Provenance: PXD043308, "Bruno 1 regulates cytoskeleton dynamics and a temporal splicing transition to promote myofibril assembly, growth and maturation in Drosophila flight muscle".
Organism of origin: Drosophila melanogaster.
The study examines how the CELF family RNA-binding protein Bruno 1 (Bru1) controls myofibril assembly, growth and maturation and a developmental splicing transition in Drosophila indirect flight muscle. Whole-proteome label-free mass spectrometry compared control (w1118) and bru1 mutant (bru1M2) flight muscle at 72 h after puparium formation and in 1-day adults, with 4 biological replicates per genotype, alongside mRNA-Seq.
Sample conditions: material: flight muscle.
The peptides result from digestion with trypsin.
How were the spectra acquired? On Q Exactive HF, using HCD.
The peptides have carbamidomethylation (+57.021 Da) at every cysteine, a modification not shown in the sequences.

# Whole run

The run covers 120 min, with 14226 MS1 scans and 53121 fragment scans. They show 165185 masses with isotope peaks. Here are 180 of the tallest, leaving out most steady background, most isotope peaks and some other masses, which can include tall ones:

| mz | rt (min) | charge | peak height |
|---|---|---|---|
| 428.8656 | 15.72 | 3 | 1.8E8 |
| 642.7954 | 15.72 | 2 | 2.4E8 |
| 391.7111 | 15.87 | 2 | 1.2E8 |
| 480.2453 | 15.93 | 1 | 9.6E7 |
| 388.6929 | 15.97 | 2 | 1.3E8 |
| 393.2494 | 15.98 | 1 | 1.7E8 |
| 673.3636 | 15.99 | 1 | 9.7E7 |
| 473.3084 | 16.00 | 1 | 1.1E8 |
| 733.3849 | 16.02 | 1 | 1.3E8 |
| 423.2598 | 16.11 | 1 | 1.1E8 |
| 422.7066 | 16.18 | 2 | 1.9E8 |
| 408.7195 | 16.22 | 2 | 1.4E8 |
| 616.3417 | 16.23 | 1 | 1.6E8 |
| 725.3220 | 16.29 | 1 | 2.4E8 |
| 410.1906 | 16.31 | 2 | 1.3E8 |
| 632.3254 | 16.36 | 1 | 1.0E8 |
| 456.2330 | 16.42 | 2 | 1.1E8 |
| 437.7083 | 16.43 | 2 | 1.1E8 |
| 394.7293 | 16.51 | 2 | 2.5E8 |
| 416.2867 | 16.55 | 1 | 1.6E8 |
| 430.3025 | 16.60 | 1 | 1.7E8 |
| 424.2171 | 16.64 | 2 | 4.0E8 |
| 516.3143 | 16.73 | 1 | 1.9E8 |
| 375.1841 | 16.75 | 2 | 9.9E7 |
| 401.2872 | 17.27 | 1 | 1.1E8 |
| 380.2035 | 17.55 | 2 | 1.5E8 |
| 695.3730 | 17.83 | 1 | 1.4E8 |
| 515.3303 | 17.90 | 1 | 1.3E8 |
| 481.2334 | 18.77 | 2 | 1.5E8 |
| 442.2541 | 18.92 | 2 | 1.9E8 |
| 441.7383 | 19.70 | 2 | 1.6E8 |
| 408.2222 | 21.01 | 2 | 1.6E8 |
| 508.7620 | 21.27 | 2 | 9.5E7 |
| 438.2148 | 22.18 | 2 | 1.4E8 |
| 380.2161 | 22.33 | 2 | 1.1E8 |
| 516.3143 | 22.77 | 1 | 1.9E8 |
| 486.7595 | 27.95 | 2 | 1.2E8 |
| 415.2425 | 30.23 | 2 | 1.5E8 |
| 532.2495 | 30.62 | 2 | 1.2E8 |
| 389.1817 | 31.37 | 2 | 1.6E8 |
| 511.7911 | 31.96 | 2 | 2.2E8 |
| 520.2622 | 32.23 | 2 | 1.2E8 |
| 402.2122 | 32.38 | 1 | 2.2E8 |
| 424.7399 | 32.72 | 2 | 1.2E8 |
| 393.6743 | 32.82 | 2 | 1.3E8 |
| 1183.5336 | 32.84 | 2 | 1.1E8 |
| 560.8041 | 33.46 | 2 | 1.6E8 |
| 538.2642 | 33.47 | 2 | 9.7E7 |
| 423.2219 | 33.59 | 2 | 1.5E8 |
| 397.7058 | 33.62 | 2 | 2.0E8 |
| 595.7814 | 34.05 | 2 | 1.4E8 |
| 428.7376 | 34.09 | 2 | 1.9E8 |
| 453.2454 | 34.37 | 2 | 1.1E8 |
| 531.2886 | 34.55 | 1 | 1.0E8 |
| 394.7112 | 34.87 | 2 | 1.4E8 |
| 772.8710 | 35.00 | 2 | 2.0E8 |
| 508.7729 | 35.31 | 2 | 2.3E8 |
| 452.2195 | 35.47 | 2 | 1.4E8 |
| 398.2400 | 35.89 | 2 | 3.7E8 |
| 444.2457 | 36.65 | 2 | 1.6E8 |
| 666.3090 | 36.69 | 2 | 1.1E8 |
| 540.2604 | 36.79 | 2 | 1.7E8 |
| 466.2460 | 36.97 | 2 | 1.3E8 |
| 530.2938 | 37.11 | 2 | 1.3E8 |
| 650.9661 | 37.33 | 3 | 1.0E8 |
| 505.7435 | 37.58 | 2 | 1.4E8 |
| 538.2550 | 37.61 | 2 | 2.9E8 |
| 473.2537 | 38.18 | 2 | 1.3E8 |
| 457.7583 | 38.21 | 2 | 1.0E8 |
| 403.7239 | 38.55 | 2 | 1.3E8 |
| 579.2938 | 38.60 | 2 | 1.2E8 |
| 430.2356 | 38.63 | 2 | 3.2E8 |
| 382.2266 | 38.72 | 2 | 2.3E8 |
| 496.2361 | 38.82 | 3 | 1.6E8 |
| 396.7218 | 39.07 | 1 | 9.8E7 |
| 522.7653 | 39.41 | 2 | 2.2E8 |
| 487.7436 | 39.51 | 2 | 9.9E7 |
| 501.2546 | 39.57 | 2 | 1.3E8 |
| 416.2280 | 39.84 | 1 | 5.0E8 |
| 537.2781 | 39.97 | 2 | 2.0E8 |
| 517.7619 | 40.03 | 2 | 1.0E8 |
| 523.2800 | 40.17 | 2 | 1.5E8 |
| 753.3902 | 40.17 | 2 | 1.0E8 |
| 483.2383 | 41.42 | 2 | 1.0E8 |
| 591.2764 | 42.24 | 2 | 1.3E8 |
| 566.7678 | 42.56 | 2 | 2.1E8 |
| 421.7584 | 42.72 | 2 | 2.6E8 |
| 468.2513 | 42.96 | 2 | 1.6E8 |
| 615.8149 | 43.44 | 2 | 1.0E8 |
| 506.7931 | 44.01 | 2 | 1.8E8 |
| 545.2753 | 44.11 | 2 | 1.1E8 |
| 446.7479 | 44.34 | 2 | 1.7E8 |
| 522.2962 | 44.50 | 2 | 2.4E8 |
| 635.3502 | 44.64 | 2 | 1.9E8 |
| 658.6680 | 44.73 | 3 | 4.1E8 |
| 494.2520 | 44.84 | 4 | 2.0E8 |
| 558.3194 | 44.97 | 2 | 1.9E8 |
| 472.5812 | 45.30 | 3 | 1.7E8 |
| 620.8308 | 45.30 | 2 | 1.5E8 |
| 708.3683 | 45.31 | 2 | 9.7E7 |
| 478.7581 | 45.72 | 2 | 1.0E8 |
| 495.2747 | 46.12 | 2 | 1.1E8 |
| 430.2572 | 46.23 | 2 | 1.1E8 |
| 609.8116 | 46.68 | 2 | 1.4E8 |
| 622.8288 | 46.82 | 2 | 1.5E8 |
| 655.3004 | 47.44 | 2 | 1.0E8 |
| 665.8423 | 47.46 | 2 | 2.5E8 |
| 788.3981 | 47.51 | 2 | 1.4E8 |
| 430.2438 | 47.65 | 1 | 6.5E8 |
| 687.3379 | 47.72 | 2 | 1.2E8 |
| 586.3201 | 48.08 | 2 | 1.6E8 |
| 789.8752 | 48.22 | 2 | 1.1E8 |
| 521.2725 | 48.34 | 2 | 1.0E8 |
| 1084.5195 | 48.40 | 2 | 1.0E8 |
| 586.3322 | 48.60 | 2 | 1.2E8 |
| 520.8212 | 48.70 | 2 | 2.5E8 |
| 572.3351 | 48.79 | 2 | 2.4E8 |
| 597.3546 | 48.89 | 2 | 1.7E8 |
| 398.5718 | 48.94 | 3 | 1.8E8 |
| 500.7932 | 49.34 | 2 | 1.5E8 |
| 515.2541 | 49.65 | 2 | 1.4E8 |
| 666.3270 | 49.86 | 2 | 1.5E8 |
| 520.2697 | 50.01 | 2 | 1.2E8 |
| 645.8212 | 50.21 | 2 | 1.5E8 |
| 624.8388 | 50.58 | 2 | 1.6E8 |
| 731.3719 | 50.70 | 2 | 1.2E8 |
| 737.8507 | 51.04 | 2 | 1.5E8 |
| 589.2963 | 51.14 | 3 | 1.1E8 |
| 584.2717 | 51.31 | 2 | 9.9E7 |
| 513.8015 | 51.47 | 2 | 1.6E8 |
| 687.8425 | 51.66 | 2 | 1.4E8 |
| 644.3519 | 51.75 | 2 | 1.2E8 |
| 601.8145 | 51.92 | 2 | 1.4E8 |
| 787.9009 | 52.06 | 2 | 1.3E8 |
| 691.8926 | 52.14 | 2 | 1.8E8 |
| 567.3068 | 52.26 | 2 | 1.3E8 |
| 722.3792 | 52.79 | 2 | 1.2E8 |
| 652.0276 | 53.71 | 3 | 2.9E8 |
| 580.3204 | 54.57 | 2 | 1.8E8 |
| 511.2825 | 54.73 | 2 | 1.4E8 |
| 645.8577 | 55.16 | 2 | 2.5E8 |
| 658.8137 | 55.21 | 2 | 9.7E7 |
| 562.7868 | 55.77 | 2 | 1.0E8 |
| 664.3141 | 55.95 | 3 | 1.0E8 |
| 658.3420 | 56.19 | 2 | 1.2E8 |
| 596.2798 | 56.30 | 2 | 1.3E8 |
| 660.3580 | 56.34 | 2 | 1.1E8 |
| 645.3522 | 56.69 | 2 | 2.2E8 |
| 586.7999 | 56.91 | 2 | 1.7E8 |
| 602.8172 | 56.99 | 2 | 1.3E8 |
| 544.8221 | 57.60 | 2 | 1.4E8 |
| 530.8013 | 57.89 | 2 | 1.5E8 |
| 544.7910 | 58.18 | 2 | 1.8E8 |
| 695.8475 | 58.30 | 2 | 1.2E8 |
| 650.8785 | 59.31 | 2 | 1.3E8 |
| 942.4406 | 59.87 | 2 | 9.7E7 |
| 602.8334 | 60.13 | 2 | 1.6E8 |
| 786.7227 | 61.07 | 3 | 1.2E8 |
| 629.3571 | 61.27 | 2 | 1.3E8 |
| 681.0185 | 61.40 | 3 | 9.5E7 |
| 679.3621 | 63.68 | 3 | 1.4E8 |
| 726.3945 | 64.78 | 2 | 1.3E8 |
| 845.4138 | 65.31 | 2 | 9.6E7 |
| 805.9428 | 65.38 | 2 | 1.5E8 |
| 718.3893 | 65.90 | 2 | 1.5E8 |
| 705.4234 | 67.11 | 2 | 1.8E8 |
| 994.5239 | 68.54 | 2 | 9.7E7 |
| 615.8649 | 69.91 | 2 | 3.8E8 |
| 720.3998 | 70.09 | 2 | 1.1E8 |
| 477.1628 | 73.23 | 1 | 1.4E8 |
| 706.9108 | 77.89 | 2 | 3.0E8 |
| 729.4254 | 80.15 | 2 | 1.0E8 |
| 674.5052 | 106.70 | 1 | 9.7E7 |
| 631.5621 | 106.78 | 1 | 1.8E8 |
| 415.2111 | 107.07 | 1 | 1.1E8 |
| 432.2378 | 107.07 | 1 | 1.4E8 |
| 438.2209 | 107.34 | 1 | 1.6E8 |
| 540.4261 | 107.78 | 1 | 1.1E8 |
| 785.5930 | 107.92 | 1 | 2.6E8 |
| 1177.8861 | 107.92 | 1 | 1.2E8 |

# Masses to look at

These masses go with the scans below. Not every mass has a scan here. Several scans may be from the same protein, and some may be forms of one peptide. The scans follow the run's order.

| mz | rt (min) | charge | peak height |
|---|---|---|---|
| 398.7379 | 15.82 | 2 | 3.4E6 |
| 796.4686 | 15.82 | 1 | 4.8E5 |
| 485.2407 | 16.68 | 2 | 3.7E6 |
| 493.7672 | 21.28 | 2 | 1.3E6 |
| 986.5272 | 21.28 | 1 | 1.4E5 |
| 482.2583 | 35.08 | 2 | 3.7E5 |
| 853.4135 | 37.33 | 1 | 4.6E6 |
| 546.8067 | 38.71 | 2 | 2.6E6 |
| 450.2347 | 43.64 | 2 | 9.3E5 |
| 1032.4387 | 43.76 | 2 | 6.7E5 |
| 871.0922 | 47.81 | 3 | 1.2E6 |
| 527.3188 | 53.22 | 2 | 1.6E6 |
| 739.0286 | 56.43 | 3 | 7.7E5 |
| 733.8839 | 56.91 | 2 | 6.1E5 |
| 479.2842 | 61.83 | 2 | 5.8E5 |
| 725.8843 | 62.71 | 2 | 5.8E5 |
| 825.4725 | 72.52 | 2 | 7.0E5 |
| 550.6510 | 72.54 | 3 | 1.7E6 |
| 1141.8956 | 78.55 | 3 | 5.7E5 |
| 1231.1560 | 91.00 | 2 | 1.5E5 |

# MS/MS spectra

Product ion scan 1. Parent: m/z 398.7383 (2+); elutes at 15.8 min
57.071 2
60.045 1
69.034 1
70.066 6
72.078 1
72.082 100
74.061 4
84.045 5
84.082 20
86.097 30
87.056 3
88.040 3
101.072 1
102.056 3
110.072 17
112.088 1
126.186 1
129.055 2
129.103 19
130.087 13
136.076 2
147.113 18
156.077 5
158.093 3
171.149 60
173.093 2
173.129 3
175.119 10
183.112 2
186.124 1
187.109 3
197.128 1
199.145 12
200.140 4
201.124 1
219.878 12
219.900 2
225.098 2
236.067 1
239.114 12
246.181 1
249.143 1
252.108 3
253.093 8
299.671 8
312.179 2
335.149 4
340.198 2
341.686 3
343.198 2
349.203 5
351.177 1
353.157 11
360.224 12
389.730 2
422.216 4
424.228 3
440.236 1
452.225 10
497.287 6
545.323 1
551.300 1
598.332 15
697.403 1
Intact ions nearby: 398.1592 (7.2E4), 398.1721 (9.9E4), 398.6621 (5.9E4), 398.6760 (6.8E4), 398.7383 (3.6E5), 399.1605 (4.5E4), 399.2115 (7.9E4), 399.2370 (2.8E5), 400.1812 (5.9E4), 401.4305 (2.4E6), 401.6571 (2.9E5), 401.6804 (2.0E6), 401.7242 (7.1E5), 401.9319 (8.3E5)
Identified fragments: {"72.082": "Imm-V", "171.149": "a2", "84.082": "Imm-K-NH3", "129.103": "y1-H2O", "147.113": "y1", "110.072": "Imm-H", "598.332": "y5", "130.087": "y1-NH3", "199.145": "b2", "239.114": "TH internal", "360.224": "y3", "353.157": "THN internal", "452.225": "VTHN internal", "299.671": "y5++", "497.287": "y4", "349.203": "y6++", "74.061": "Imm-T", "335.149": "THN-H2O internal", "173.129": "VT-CO internal", "252.108": "HN internal", "87.056": "Imm-N", "389.730": "p-H2O++", "340.198": "y6-H2O++", "183.112": "VT-H2O internal", "343.198": "y3-NH3", "351.177": "HNV internal", "246.181": "y2", "249.143": "y4++", "201.124": "VT internal", "697.403": "y6", "551.300": "b5"}
Proposed peptide: VVTHNVK
Probability: 0.99
Protein: Thioredoxin domain-containing protein 17 (cl, Q9VMQ9)

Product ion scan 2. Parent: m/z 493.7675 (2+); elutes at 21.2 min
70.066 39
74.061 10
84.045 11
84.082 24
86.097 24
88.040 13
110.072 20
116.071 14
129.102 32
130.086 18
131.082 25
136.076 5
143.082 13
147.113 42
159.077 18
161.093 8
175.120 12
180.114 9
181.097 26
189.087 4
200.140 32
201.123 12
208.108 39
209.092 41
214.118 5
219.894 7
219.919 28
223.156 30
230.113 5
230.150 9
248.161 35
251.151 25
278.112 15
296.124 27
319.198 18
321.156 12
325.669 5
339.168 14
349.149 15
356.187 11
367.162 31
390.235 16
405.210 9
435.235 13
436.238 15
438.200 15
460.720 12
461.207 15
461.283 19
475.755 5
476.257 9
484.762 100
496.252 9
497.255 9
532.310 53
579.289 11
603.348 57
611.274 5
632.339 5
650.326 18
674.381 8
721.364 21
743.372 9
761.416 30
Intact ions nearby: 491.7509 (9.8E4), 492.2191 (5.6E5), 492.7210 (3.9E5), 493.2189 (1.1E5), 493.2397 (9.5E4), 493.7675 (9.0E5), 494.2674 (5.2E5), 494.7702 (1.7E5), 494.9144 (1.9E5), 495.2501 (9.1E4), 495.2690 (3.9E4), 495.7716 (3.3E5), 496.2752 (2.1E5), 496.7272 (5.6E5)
Identified fragments: {"484.762": "p-H2O++", "603.348": "y7", "532.310": "y6", "147.113": "y1", "209.092": "b2-NH3", "208.108": "b2-H2O", "70.066": "Imm-P", "248.161": "y2", "129.102": "y1-H2O", "367.162": "b4-NH3", "761.416": "y9", "296.124": "b3-NH3", "131.082": "SA-CO internal", "84.082": "Imm-K-NH3", "721.364": "b9-H2O", "650.326": "b8-H2O", "159.077": "SA internal", "130.086": "y1-NH3", "319.198": "y3", "390.235": "y4", "438.200": "b5-NH3", "143.082": "AA internal", "579.289": "b7-H2O", "84.045": "Imm-Q-NH3", "74.061": "Imm-T", "230.150": "y2-H2O", "674.381": "y8", "214.118": "AAA internal", "230.113": "SAA internal"}
Proposed peptide: QPSAAAAAATK
Probability: 0.99
Protein: LD07162p (vig, Q9V426)

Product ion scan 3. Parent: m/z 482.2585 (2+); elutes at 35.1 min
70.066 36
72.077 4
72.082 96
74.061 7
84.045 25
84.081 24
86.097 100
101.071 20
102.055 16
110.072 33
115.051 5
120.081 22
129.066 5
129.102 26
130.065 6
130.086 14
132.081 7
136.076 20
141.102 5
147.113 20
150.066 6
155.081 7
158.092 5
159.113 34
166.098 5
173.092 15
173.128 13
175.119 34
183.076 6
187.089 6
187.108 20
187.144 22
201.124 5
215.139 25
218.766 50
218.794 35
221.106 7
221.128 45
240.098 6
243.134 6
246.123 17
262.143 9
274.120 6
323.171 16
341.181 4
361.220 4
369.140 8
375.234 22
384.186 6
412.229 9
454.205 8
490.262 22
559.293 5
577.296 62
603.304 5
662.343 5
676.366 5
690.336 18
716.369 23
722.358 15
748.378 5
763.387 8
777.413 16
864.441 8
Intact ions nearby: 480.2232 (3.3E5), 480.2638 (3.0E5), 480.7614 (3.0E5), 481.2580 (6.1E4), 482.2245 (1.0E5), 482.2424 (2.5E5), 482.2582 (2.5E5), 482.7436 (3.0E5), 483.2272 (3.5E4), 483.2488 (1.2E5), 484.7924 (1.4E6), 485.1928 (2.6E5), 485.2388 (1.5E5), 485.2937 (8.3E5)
Identified fragments: {"86.097": "Imm-L/I", "72.082": "Imm-V", "159.113": "a2", "175.119": "y1", "84.045": "Imm-E-H2O", "490.262": "y4", "187.108": "b2", "690.336": "b7", "777.413": "y7", "102.055": "Imm-E", "864.441": "y8", "158.092": "y1-NH3", "603.304": "b6", "361.220": "y3"}
Proposed peptide: VSSSIESVR
Probability: 0.95
Protein: Uncharacterized protein, isoform I (CG31038, A0ACA5YM07)

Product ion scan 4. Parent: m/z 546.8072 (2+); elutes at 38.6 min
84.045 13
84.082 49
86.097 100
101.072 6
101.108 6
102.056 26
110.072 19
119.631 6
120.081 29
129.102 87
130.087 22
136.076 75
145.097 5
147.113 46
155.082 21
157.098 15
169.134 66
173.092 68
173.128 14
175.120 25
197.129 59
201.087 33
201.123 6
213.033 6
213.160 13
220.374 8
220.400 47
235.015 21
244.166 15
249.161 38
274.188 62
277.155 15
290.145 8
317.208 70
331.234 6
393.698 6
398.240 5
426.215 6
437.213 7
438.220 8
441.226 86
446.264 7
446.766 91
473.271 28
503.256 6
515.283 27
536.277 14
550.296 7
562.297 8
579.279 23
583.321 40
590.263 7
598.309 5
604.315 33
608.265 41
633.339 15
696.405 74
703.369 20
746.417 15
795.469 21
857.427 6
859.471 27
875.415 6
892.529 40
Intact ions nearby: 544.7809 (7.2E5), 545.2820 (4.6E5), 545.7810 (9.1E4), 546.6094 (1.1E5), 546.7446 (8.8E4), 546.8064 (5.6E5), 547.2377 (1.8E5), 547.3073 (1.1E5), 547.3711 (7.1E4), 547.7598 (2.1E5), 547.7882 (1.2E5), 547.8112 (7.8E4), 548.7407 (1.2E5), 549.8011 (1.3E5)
Identified fragments: {"86.097": "Imm-L/I", "446.766": "y8++", "129.102": "y1-H2O", "696.405": "y6", "173.092": "a2", "84.082": "Imm-K-NH3", "147.113": "y1", "892.529": "y8", "583.321": "y5", "201.087": "b2", "102.056": "Imm-E", "130.087": "y1-NH3", "795.469": "y7", "110.072": "Imm-H", "633.339": "PVIHDA internal", "84.045": "Imm-E-H2O", "562.297": "PVIHD internal", "446.264": "y4", "437.213": "IHDA internal", "331.234": "y3", "101.108": "Imm-K", "398.240": "y7++"}
Proposed peptide: AEPVIHDALK
Probability: 0.99
Protein: Thioredoxin domain-containing protein 17 (cl, Q9VMQ9)

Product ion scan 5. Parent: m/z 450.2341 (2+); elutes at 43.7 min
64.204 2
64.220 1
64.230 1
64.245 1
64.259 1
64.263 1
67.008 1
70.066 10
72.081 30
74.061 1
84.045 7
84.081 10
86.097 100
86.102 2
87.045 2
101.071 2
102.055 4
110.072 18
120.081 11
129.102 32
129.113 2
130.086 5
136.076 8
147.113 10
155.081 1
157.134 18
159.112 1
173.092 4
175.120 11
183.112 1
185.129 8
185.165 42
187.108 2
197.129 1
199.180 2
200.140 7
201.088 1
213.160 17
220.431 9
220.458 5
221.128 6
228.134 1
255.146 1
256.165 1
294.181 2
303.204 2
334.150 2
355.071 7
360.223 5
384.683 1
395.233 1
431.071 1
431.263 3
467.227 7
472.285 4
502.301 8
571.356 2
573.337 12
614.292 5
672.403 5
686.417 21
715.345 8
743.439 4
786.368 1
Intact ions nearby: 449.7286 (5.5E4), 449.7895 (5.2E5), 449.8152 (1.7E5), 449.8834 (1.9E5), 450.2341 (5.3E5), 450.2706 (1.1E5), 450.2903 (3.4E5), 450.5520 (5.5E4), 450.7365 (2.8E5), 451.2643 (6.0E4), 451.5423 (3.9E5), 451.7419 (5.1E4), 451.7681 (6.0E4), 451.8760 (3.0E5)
Identified fragments: {"86.097": "Imm-L/I", "157.134": "a2", "120.081": "Imm-F", "175.120": "y1", "715.345": "y5", "136.076": "Imm-Y", "185.129": "b2", "84.045": "Imm-E-H2O", "467.227": "y3", "614.292": "y4", "102.055": "Imm-E", "129.113": "Imm-R", "74.061": "Imm-T", "384.683": "y6-H2O++"}
Proposed peptide: LATFYER
Probability: 0.98
Protein: V-type proton ATPase catalytic subunit A isoform 1 (Vha68-1, P48602)
Looks chimeric with: IVLAAAGGVK [z=2] - y1 147.113, b2 213.160, y3 303.204, y4 360.223, y5 431.263, y6 502.301, y7 573.337, y8 686.417

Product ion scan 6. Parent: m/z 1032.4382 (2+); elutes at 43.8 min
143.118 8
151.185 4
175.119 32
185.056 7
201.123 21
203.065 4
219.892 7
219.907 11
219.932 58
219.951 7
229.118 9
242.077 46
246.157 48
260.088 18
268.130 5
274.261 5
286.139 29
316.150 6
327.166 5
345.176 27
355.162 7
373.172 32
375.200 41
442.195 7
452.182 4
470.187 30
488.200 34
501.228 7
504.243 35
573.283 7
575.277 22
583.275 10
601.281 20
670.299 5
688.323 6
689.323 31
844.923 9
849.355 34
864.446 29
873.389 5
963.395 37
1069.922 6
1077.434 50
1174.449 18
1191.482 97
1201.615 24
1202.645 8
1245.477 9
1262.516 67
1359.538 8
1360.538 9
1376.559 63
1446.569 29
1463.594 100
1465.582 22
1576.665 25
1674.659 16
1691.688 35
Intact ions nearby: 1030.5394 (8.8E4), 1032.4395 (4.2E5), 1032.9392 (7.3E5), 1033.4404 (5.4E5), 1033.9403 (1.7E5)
Identified fragments: {"1463.594": "y13", "1191.482": "y10", "1262.516": "y11", "1376.559": "y12", "1077.434": "y9", "246.157": "y2", "242.077": "b3-H2O", "375.200": "y3", "963.395": "y8", "1691.688": "y15", "504.243": "y4", "488.200": "b5", "849.355": "y7", "175.119": "y1", "373.172": "b4", "689.323": "y6", "470.187": "b5-H2O", "286.139": "GID internal", "1446.569": "y13-NH3", "345.176": "a4", "1576.665": "y14", "575.277": "y5", "201.123": "LS internal", "601.281": "b6", "260.088": "b3", "1174.449": "y10-NH3", "1674.659": "y15-NH3", "583.275": "b6-H2O", "1245.477": "y11-NH3", "1360.538": "y12-NH3 iso1", "229.118": "ID internal", "1359.538": "y12-NH3", "185.056": "b2-H2O", "355.162": "b4-H2O", "316.150": "DLS internal", "688.323": "b7", "873.389": "b9", "670.299": "b7-H2O", "203.065": "b2"}
Proposed peptide: DSGIDLSNANNNCNAEEAR
Probability: 0.99
Protein: FI16623p1 (Dmel\CG15653, Q9W2M9)

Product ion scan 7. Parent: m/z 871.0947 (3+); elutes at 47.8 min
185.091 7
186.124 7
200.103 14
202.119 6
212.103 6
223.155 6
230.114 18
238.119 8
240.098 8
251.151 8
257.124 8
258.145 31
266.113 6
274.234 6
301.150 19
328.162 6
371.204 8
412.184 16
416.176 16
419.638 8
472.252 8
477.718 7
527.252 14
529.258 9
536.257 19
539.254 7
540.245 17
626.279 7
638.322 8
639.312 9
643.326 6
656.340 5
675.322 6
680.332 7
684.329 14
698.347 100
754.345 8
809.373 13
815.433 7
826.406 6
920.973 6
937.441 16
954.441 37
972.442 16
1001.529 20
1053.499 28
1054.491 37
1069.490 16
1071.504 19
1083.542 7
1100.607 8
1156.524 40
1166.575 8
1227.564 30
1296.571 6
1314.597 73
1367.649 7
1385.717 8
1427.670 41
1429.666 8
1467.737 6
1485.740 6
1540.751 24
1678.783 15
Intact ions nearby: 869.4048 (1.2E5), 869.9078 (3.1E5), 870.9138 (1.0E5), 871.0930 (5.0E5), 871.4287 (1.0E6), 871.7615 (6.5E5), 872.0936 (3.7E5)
Identified fragments: {"698.347": "y6", "1314.597": "y12", "1427.670": "y13", "1156.524": "y10", "954.441": "b9-H2O", "1054.491": "b10-NH3", "1227.564": "y11", "1053.499": "b10-H2O", "1540.751": "y14", "1071.504": "b10", "301.150": "b3", "230.114": "b2", "540.245": "b5-NH3", "412.184": "b4-NH3", "937.441": "y8-NH3", "972.442": "b9", "416.176": "VDSN internal", "1069.490": "y9", "200.103": "AQ internal", "809.373": "y7-NH3", "639.312": "b6-NH3", "371.204": "y3", "472.252": "y4", "754.345": "b7-NH3", "1166.575": "b11-H2O", "257.124": "QQ internal", "638.322": "b6-H2O", "680.332": "y6-H2O", "539.254": "b5-H2O", "328.162": "AQQ internal", "212.103": "b2-H2O", "1296.571": "y12-H2O", "202.119": "a2", "826.406": "y7", "656.340": "b6"}
Proposed peptide: QTAQQVDSNVILSASDQQPETHSK
Probability: 0.99
Protein: FI16623p1 (Dmel\CG15653, Q9W2M9)

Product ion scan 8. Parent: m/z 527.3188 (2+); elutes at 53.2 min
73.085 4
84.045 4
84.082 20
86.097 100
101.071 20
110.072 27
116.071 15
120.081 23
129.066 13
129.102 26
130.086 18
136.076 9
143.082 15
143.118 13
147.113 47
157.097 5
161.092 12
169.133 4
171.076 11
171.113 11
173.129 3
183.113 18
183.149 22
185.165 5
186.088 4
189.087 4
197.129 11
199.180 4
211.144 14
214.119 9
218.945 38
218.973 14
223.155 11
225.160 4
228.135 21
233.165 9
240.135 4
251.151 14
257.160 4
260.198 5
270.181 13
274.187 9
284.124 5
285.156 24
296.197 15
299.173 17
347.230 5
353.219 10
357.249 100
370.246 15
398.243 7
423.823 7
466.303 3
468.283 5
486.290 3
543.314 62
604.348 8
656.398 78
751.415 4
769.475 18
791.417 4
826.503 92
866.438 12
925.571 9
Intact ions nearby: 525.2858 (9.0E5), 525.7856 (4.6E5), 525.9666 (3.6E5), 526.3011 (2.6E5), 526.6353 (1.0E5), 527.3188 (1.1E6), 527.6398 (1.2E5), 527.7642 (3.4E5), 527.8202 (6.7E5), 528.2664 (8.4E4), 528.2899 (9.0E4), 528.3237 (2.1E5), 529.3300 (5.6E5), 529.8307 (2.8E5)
Identified fragments: {"86.097": "Imm-L/I", "357.249": "y3", "826.503": "y8", "656.398": "y6", "543.314": "y5", "147.113": "y1", "129.102": "y1-H2O", "285.156": "b4", "183.149": "PI-CO internal", "228.135": "b3", "101.071": "a2", "84.082": "Imm-K-NH3", "769.475": "y7", "130.086": "y1-NH3", "370.246": "a5", "211.144": "PI internal", "270.181": "VGL internal", "143.118": "AV-CO internal", "129.066": "b2", "171.113": "AV internal", "925.571": "y9", "398.243": "b5", "468.283": "y4-H2O", "284.124": "GEP internal", "157.097": "VG internal", "260.198": "y2", "257.160": "a4", "84.045": "Imm-E-H2O", "486.290": "y4"}
Proposed peptide: GAVGLLGEPIK
Probability: 0.99
Protein: FI16623p1 (Dmel\CG15653, Q9W2M9)
Looks chimeric with: STDFAWTVK [z=2] - b2 189.087, y3 347.230, y5 604.348, y6 751.415, y7 866.438

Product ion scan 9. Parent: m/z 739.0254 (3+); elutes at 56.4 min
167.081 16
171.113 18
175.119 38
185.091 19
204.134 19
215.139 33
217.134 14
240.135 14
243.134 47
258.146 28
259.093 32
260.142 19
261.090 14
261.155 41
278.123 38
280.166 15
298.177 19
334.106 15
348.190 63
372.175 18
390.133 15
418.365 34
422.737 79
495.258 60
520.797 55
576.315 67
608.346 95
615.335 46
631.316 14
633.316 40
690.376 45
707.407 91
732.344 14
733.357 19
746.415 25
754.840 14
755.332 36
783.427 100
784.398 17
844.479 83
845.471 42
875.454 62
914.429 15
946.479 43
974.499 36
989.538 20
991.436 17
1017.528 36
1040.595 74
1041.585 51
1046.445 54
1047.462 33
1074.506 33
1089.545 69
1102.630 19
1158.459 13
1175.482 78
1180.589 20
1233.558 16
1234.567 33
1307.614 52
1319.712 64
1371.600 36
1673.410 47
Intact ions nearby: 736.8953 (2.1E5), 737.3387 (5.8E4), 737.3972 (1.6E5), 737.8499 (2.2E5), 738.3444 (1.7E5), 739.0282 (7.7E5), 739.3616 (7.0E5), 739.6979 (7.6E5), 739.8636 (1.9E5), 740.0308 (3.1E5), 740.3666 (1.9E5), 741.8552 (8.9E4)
Identified fragments: {"608.346": "y6", "707.407": "y7", "844.479": "y8", "422.737": "y8++", "1175.482": "b10", "1040.595": "y10", "576.315": "y11-H2O++", "348.190": "y4", "495.258": "y5", "520.797": "y10++", "1046.445": "b9", "243.134": "EL internal", "690.376": "y7-NH3", "261.155": "y3", "1371.600": "b12", "215.139": "EL-CO internal", "259.093": "EE internal", "204.134": "y2", "733.357": "p-NH3+++", "260.142": "b2", "372.175": "b6-NH3++", "390.133": "MEE internal", "631.316": "b5", "754.840": "b13++", "261.090": "ME internal", "1158.459": "b10-NH3"}
Proposed peptide: KMEELENGDEPVHVLFSGGK
Probability: 0.99
Protein: Thioredoxin domain-containing protein 17 (cl, Q9VMQ9)

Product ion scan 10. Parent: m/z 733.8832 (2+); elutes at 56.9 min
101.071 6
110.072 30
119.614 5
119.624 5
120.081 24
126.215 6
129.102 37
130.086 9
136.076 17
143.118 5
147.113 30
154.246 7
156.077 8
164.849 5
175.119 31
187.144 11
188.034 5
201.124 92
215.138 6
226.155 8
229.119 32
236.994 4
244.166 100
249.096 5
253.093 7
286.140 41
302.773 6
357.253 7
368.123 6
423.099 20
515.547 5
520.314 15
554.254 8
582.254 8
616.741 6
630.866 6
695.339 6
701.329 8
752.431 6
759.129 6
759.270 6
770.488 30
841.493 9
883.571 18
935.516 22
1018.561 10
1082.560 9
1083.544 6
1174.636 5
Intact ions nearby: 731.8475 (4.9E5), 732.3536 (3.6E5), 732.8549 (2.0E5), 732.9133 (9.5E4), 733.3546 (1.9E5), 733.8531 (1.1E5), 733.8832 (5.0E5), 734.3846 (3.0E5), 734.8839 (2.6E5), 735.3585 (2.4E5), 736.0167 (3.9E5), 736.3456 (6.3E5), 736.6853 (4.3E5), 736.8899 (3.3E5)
Identified fragments: {"244.166": "y2", "201.124": "a2", "286.140": "b3", "129.102": "y1-H2O", "229.119": "b2", "147.113": "y1", "935.516": "y8", "136.076": "Imm-Y", "520.314": "y4", "1018.561": "y9-CH4SO", "1082.560": "y9", "130.086": "y1-NH3", "226.155": "y2-H2O", "357.253": "y3"}
Proposed peptide: DIGVM[Oxidation]TNSIYIPK
Probability: 0.99
Protein: V-type proton ATPase catalytic subunit A isoform 1 (Vha68-1, P48602)

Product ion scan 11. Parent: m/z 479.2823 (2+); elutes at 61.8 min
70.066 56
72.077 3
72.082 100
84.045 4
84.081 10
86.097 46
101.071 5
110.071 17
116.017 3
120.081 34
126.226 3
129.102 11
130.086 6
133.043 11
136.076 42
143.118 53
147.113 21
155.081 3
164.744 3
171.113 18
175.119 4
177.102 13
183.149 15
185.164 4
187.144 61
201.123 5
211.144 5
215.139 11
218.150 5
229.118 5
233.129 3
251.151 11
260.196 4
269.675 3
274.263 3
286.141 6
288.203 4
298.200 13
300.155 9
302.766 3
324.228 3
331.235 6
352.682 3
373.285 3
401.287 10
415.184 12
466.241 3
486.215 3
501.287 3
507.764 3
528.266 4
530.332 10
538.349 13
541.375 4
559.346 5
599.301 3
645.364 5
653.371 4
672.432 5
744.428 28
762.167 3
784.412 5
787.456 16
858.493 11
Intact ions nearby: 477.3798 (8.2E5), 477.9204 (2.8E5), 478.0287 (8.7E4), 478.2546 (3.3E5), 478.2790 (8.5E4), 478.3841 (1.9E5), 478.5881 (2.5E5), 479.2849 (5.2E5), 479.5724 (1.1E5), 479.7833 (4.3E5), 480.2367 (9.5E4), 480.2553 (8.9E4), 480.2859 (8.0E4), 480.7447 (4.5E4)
Identified fragments: {"72.082": "Imm-V", "143.118": "a2", "86.097": "Imm-L/I", "147.113": "y1", "171.113": "b2", "787.456": "y7", "415.184": "DIAD internal", "129.102": "y1-H2O", "858.493": "y8", "84.081": "Imm-K-NH3", "300.155": "ADI internal", "286.141": "b3", "130.086": "y1-NH3", "559.346": "y5", "672.432": "y6", "260.196": "y2", "373.285": "y3"}
Proposed peptide: VADIADLLK
Probability: 0.90
Protein: Zinc carboxypeptidase A 1 (CG2915, Q86P95)

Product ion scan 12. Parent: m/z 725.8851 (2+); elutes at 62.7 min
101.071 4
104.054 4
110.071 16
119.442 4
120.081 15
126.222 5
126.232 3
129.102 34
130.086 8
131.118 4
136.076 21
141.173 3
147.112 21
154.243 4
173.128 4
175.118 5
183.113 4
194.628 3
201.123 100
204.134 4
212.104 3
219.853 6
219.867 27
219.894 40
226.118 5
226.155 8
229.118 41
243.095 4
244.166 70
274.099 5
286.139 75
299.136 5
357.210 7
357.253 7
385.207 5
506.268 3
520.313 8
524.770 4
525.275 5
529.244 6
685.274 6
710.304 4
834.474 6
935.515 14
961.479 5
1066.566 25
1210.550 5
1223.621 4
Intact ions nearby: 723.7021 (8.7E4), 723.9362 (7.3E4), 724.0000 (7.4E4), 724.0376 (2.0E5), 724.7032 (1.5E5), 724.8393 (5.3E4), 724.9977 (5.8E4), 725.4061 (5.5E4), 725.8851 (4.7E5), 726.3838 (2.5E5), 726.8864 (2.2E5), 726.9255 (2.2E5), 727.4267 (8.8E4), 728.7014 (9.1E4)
Against scan 10, this peptide measures about 16.00 Da lighter. Recurring here: that scan's b2, b3, y1, y2, y3, y4 and y8. Shifted by that mass: scan 10's y9 to 1066.566.
Identified fragments: {"201.123": "a2", "286.139": "b3", "244.166": "y2", "229.118": "b2", "129.102": "y1-H2O", "1066.566": "y9", "147.112": "y1", "136.076": "Imm-Y", "935.515": "y8", "130.086": "y1-NH3", "226.155": "y2-H2O", "520.313": "y4", "357.253": "y3", "834.474": "y7", "385.207": "b4", "525.275": "y9-NH3++", "104.054": "Imm-M", "524.770": "y9-H2O++"}
Proposed peptide: DIGVMTNSIYIPK
Probability: 0.99
Protein: V-type proton ATPase catalytic subunit A isoform 1 (Vha68-1, P48602)

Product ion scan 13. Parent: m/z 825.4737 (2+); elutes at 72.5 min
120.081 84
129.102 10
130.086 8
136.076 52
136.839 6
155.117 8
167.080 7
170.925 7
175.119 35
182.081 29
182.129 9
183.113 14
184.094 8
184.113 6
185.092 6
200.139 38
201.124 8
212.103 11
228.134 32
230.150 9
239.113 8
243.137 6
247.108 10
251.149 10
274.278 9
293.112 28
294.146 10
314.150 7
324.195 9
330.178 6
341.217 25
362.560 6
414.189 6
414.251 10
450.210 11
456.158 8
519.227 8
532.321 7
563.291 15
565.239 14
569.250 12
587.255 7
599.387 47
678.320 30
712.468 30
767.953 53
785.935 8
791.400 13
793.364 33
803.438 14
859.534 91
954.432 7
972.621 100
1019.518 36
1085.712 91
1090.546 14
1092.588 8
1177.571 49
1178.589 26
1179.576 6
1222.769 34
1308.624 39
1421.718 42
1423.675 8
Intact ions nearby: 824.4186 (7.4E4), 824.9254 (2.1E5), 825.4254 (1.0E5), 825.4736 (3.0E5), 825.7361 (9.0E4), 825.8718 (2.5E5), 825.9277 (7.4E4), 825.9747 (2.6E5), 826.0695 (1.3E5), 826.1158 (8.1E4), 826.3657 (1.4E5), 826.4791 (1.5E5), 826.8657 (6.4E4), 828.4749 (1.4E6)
Identified fragments: {"972.621": "y8", "859.534": "y7", "1085.712": "y9", "120.081": "Imm-F", "767.953": "y13++", "599.387": "y5", "175.119": "y1", "1222.769": "y10", "678.320": "b6", "712.468": "y6", "563.291": "PNTHL internal", "565.239": "b5", "791.400": "b7", "450.210": "PNTH internal", "212.103": "PN internal", "251.149": "HL internal", "239.113": "TH internal", "185.092": "a2"}
Proposed peptide: DPNTHLIFLPTLLR
Probability: 0.99
Protein: Thioredoxin domain-containing protein 17 (cl, Q9VMQ9)

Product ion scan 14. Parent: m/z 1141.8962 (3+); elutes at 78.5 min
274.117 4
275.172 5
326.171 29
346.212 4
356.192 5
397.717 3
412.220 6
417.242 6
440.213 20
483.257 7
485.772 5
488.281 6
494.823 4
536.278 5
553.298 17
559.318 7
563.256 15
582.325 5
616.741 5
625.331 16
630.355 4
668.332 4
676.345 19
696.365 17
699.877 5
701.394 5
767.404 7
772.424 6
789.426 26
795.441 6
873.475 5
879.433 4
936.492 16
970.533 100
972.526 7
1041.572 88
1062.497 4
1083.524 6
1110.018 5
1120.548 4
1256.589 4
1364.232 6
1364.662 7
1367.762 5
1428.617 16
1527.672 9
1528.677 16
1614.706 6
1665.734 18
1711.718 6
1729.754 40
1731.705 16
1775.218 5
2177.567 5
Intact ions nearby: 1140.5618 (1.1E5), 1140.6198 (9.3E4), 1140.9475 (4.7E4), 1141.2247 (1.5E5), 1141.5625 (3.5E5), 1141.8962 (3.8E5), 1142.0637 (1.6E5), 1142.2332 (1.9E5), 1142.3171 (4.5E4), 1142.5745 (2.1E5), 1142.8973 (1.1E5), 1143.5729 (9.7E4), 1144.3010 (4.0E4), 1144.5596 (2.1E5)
Identified fragments: {"970.533": "y12", "1041.572": "y13", "1729.754": "b14", "326.171": "DPL internal", "789.426": "b6", "440.213": "PLDN internal", "676.345": "b5", "1665.734": "b14-CH4SO", "553.298": "PLDNL internal", "936.492": "b7", "1428.617": "b11", "1528.677": "b12 iso1", "563.256": "b4", "1527.672": "b12", "1364.662": "y28-H2O++", "559.318": "y7", "483.257": "PTAAAA internal", "1083.524": "b8", "1614.706": "b13", "412.220": "PTAAA internal", "772.424": "y10", "417.242": "y5", "488.281": "y6", "1711.718": "b14-H2O", "701.394": "y9", "1367.762": "y16", "485.772": "y12++", "873.475": "y11", "275.172": "y3", "346.212": "y4", "630.355": "y8"}
Proposed peptide: NRYELLFM[Oxidation]DDDVSDPLDNLVAPTAAAAAAAAGK selected as M+2
Probability: 0.99
Protein: LD07162p (vig, Q9V426)

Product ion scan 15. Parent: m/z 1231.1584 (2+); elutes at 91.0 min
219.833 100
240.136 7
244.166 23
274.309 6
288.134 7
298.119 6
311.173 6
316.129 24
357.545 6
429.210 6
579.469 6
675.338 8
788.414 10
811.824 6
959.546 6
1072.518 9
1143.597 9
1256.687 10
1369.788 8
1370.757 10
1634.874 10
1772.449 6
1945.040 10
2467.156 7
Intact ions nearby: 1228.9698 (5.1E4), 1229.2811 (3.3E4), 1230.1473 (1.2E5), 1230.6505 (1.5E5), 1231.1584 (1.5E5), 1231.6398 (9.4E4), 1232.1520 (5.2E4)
Identified fragments: {"316.129": "b2", "244.166": "y2", "788.414": "y7", "1256.687": "y11", "1072.518": "b10-H2O", "1143.597": "y10", "1369.788": "y12", "675.338": "y6", "240.136": "PAA internal", "288.134": "a2", "298.119": "b2-H2O", "429.210": "b3", "311.173": "PAAA internal"}
Proposed peptide: EWISPAAATYIINQLLTSQDPK selected as M+2
Probability: 0.90
Protein: Zinc carboxypeptidase A 1 (CG2915, Q86P95)

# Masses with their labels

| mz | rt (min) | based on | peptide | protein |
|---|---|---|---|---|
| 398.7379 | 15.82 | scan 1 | VVTHNVK | Thioredoxin domain-containing protein 17 (Q9VMQ9) |
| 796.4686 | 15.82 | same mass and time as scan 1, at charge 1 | VVTHNVK | Thioredoxin domain-containing protein 17 (Q9VMQ9) |
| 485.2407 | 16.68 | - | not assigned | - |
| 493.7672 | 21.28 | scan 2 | QPSAAAAAATK | vig |
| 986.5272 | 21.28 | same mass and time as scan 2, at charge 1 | QPSAAAAAATK | vig |
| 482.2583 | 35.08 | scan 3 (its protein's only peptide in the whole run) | VSSSIESVR | Uncharacterized protein, isoform I (A0ACA5YM07) (rests on one peptide) |
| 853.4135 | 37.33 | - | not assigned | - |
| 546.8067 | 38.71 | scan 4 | AEPVIHDALK | Thioredoxin domain-containing protein 17 (Q9VMQ9) |
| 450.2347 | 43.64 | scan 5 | LATFYER | Vha68-1 |
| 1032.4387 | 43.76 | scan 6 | DSGIDLSNANNNCNAEEAR | FI16623p1 (Q9W2M9) |
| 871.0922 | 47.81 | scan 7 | QTAQQVDSNVILSASDQQPETHSK | FI16623p1 (Q9W2M9) |
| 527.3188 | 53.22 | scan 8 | GAVGLLGEPIK | FI16623p1 (Q9W2M9) |
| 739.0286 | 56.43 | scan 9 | KMEELENGDEPVHVLFSGGK | Thioredoxin domain-containing protein 17 (Q9VMQ9) |
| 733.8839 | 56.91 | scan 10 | DIGVM[Oxidation]TNSIYIPK | Vha68-1 |
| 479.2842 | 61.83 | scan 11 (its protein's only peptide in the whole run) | VADIADLLK | Zinc carboxypeptidase A 1 (Q86P95) (rests on one peptide) |
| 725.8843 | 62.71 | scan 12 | DIGVMTNSIYIPK | Vha68-1 |
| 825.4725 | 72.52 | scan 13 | DPNTHLIFLPTLLR | Thioredoxin domain-containing protein 17 (Q9VMQ9) |
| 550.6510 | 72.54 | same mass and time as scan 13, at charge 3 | DPNTHLIFLPTLLR | Thioredoxin domain-containing protein 17 (Q9VMQ9) |
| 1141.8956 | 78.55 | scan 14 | NRYELLFM[Oxidation]DDDVSDPLDNLVAPTAAAAAAAAGK selected as M+2 | vig |
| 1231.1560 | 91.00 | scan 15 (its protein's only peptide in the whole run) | EWISPAAATYIINQLLTSQDPK selected as M+2 | Zinc carboxypeptidase A 1 (Q86P95) (rests on one peptide) |

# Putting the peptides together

- Scans 1, 4, 9 and 13: 4 peptides of Thioredoxin domain-containing protein 17 (cl, Q9VMQ9). These scans cover residues 2-8, 16-35, 49-58 and 87-100 of its 126 residues.
- Scans 2 and 14: 2 peptides of LD07162p (vig, Q9V426). These scans cover residues 7-39 and 42-52 of its 490 residues.
- Scans 5, 10 and 12: 2 peptides of V-type proton ATPase catalytic subunit A isoform 1 (Vha68-1, P48602). These scans cover residues 106-118 and 379-385 of its 614 residues.
- Scans 6, 7 and 8: 3 peptides of FI16623p1 (Dmel\CG15653, Q9W2M9). These scans cover residues 56-85 and 147-170 of its 170 residues.
- Scans 11 and 15: 2 peptides of Zinc carboxypeptidase A 1 (CG2915, Q86P95). These scans cover residues 106-114 and 212-233 of its 453 residues.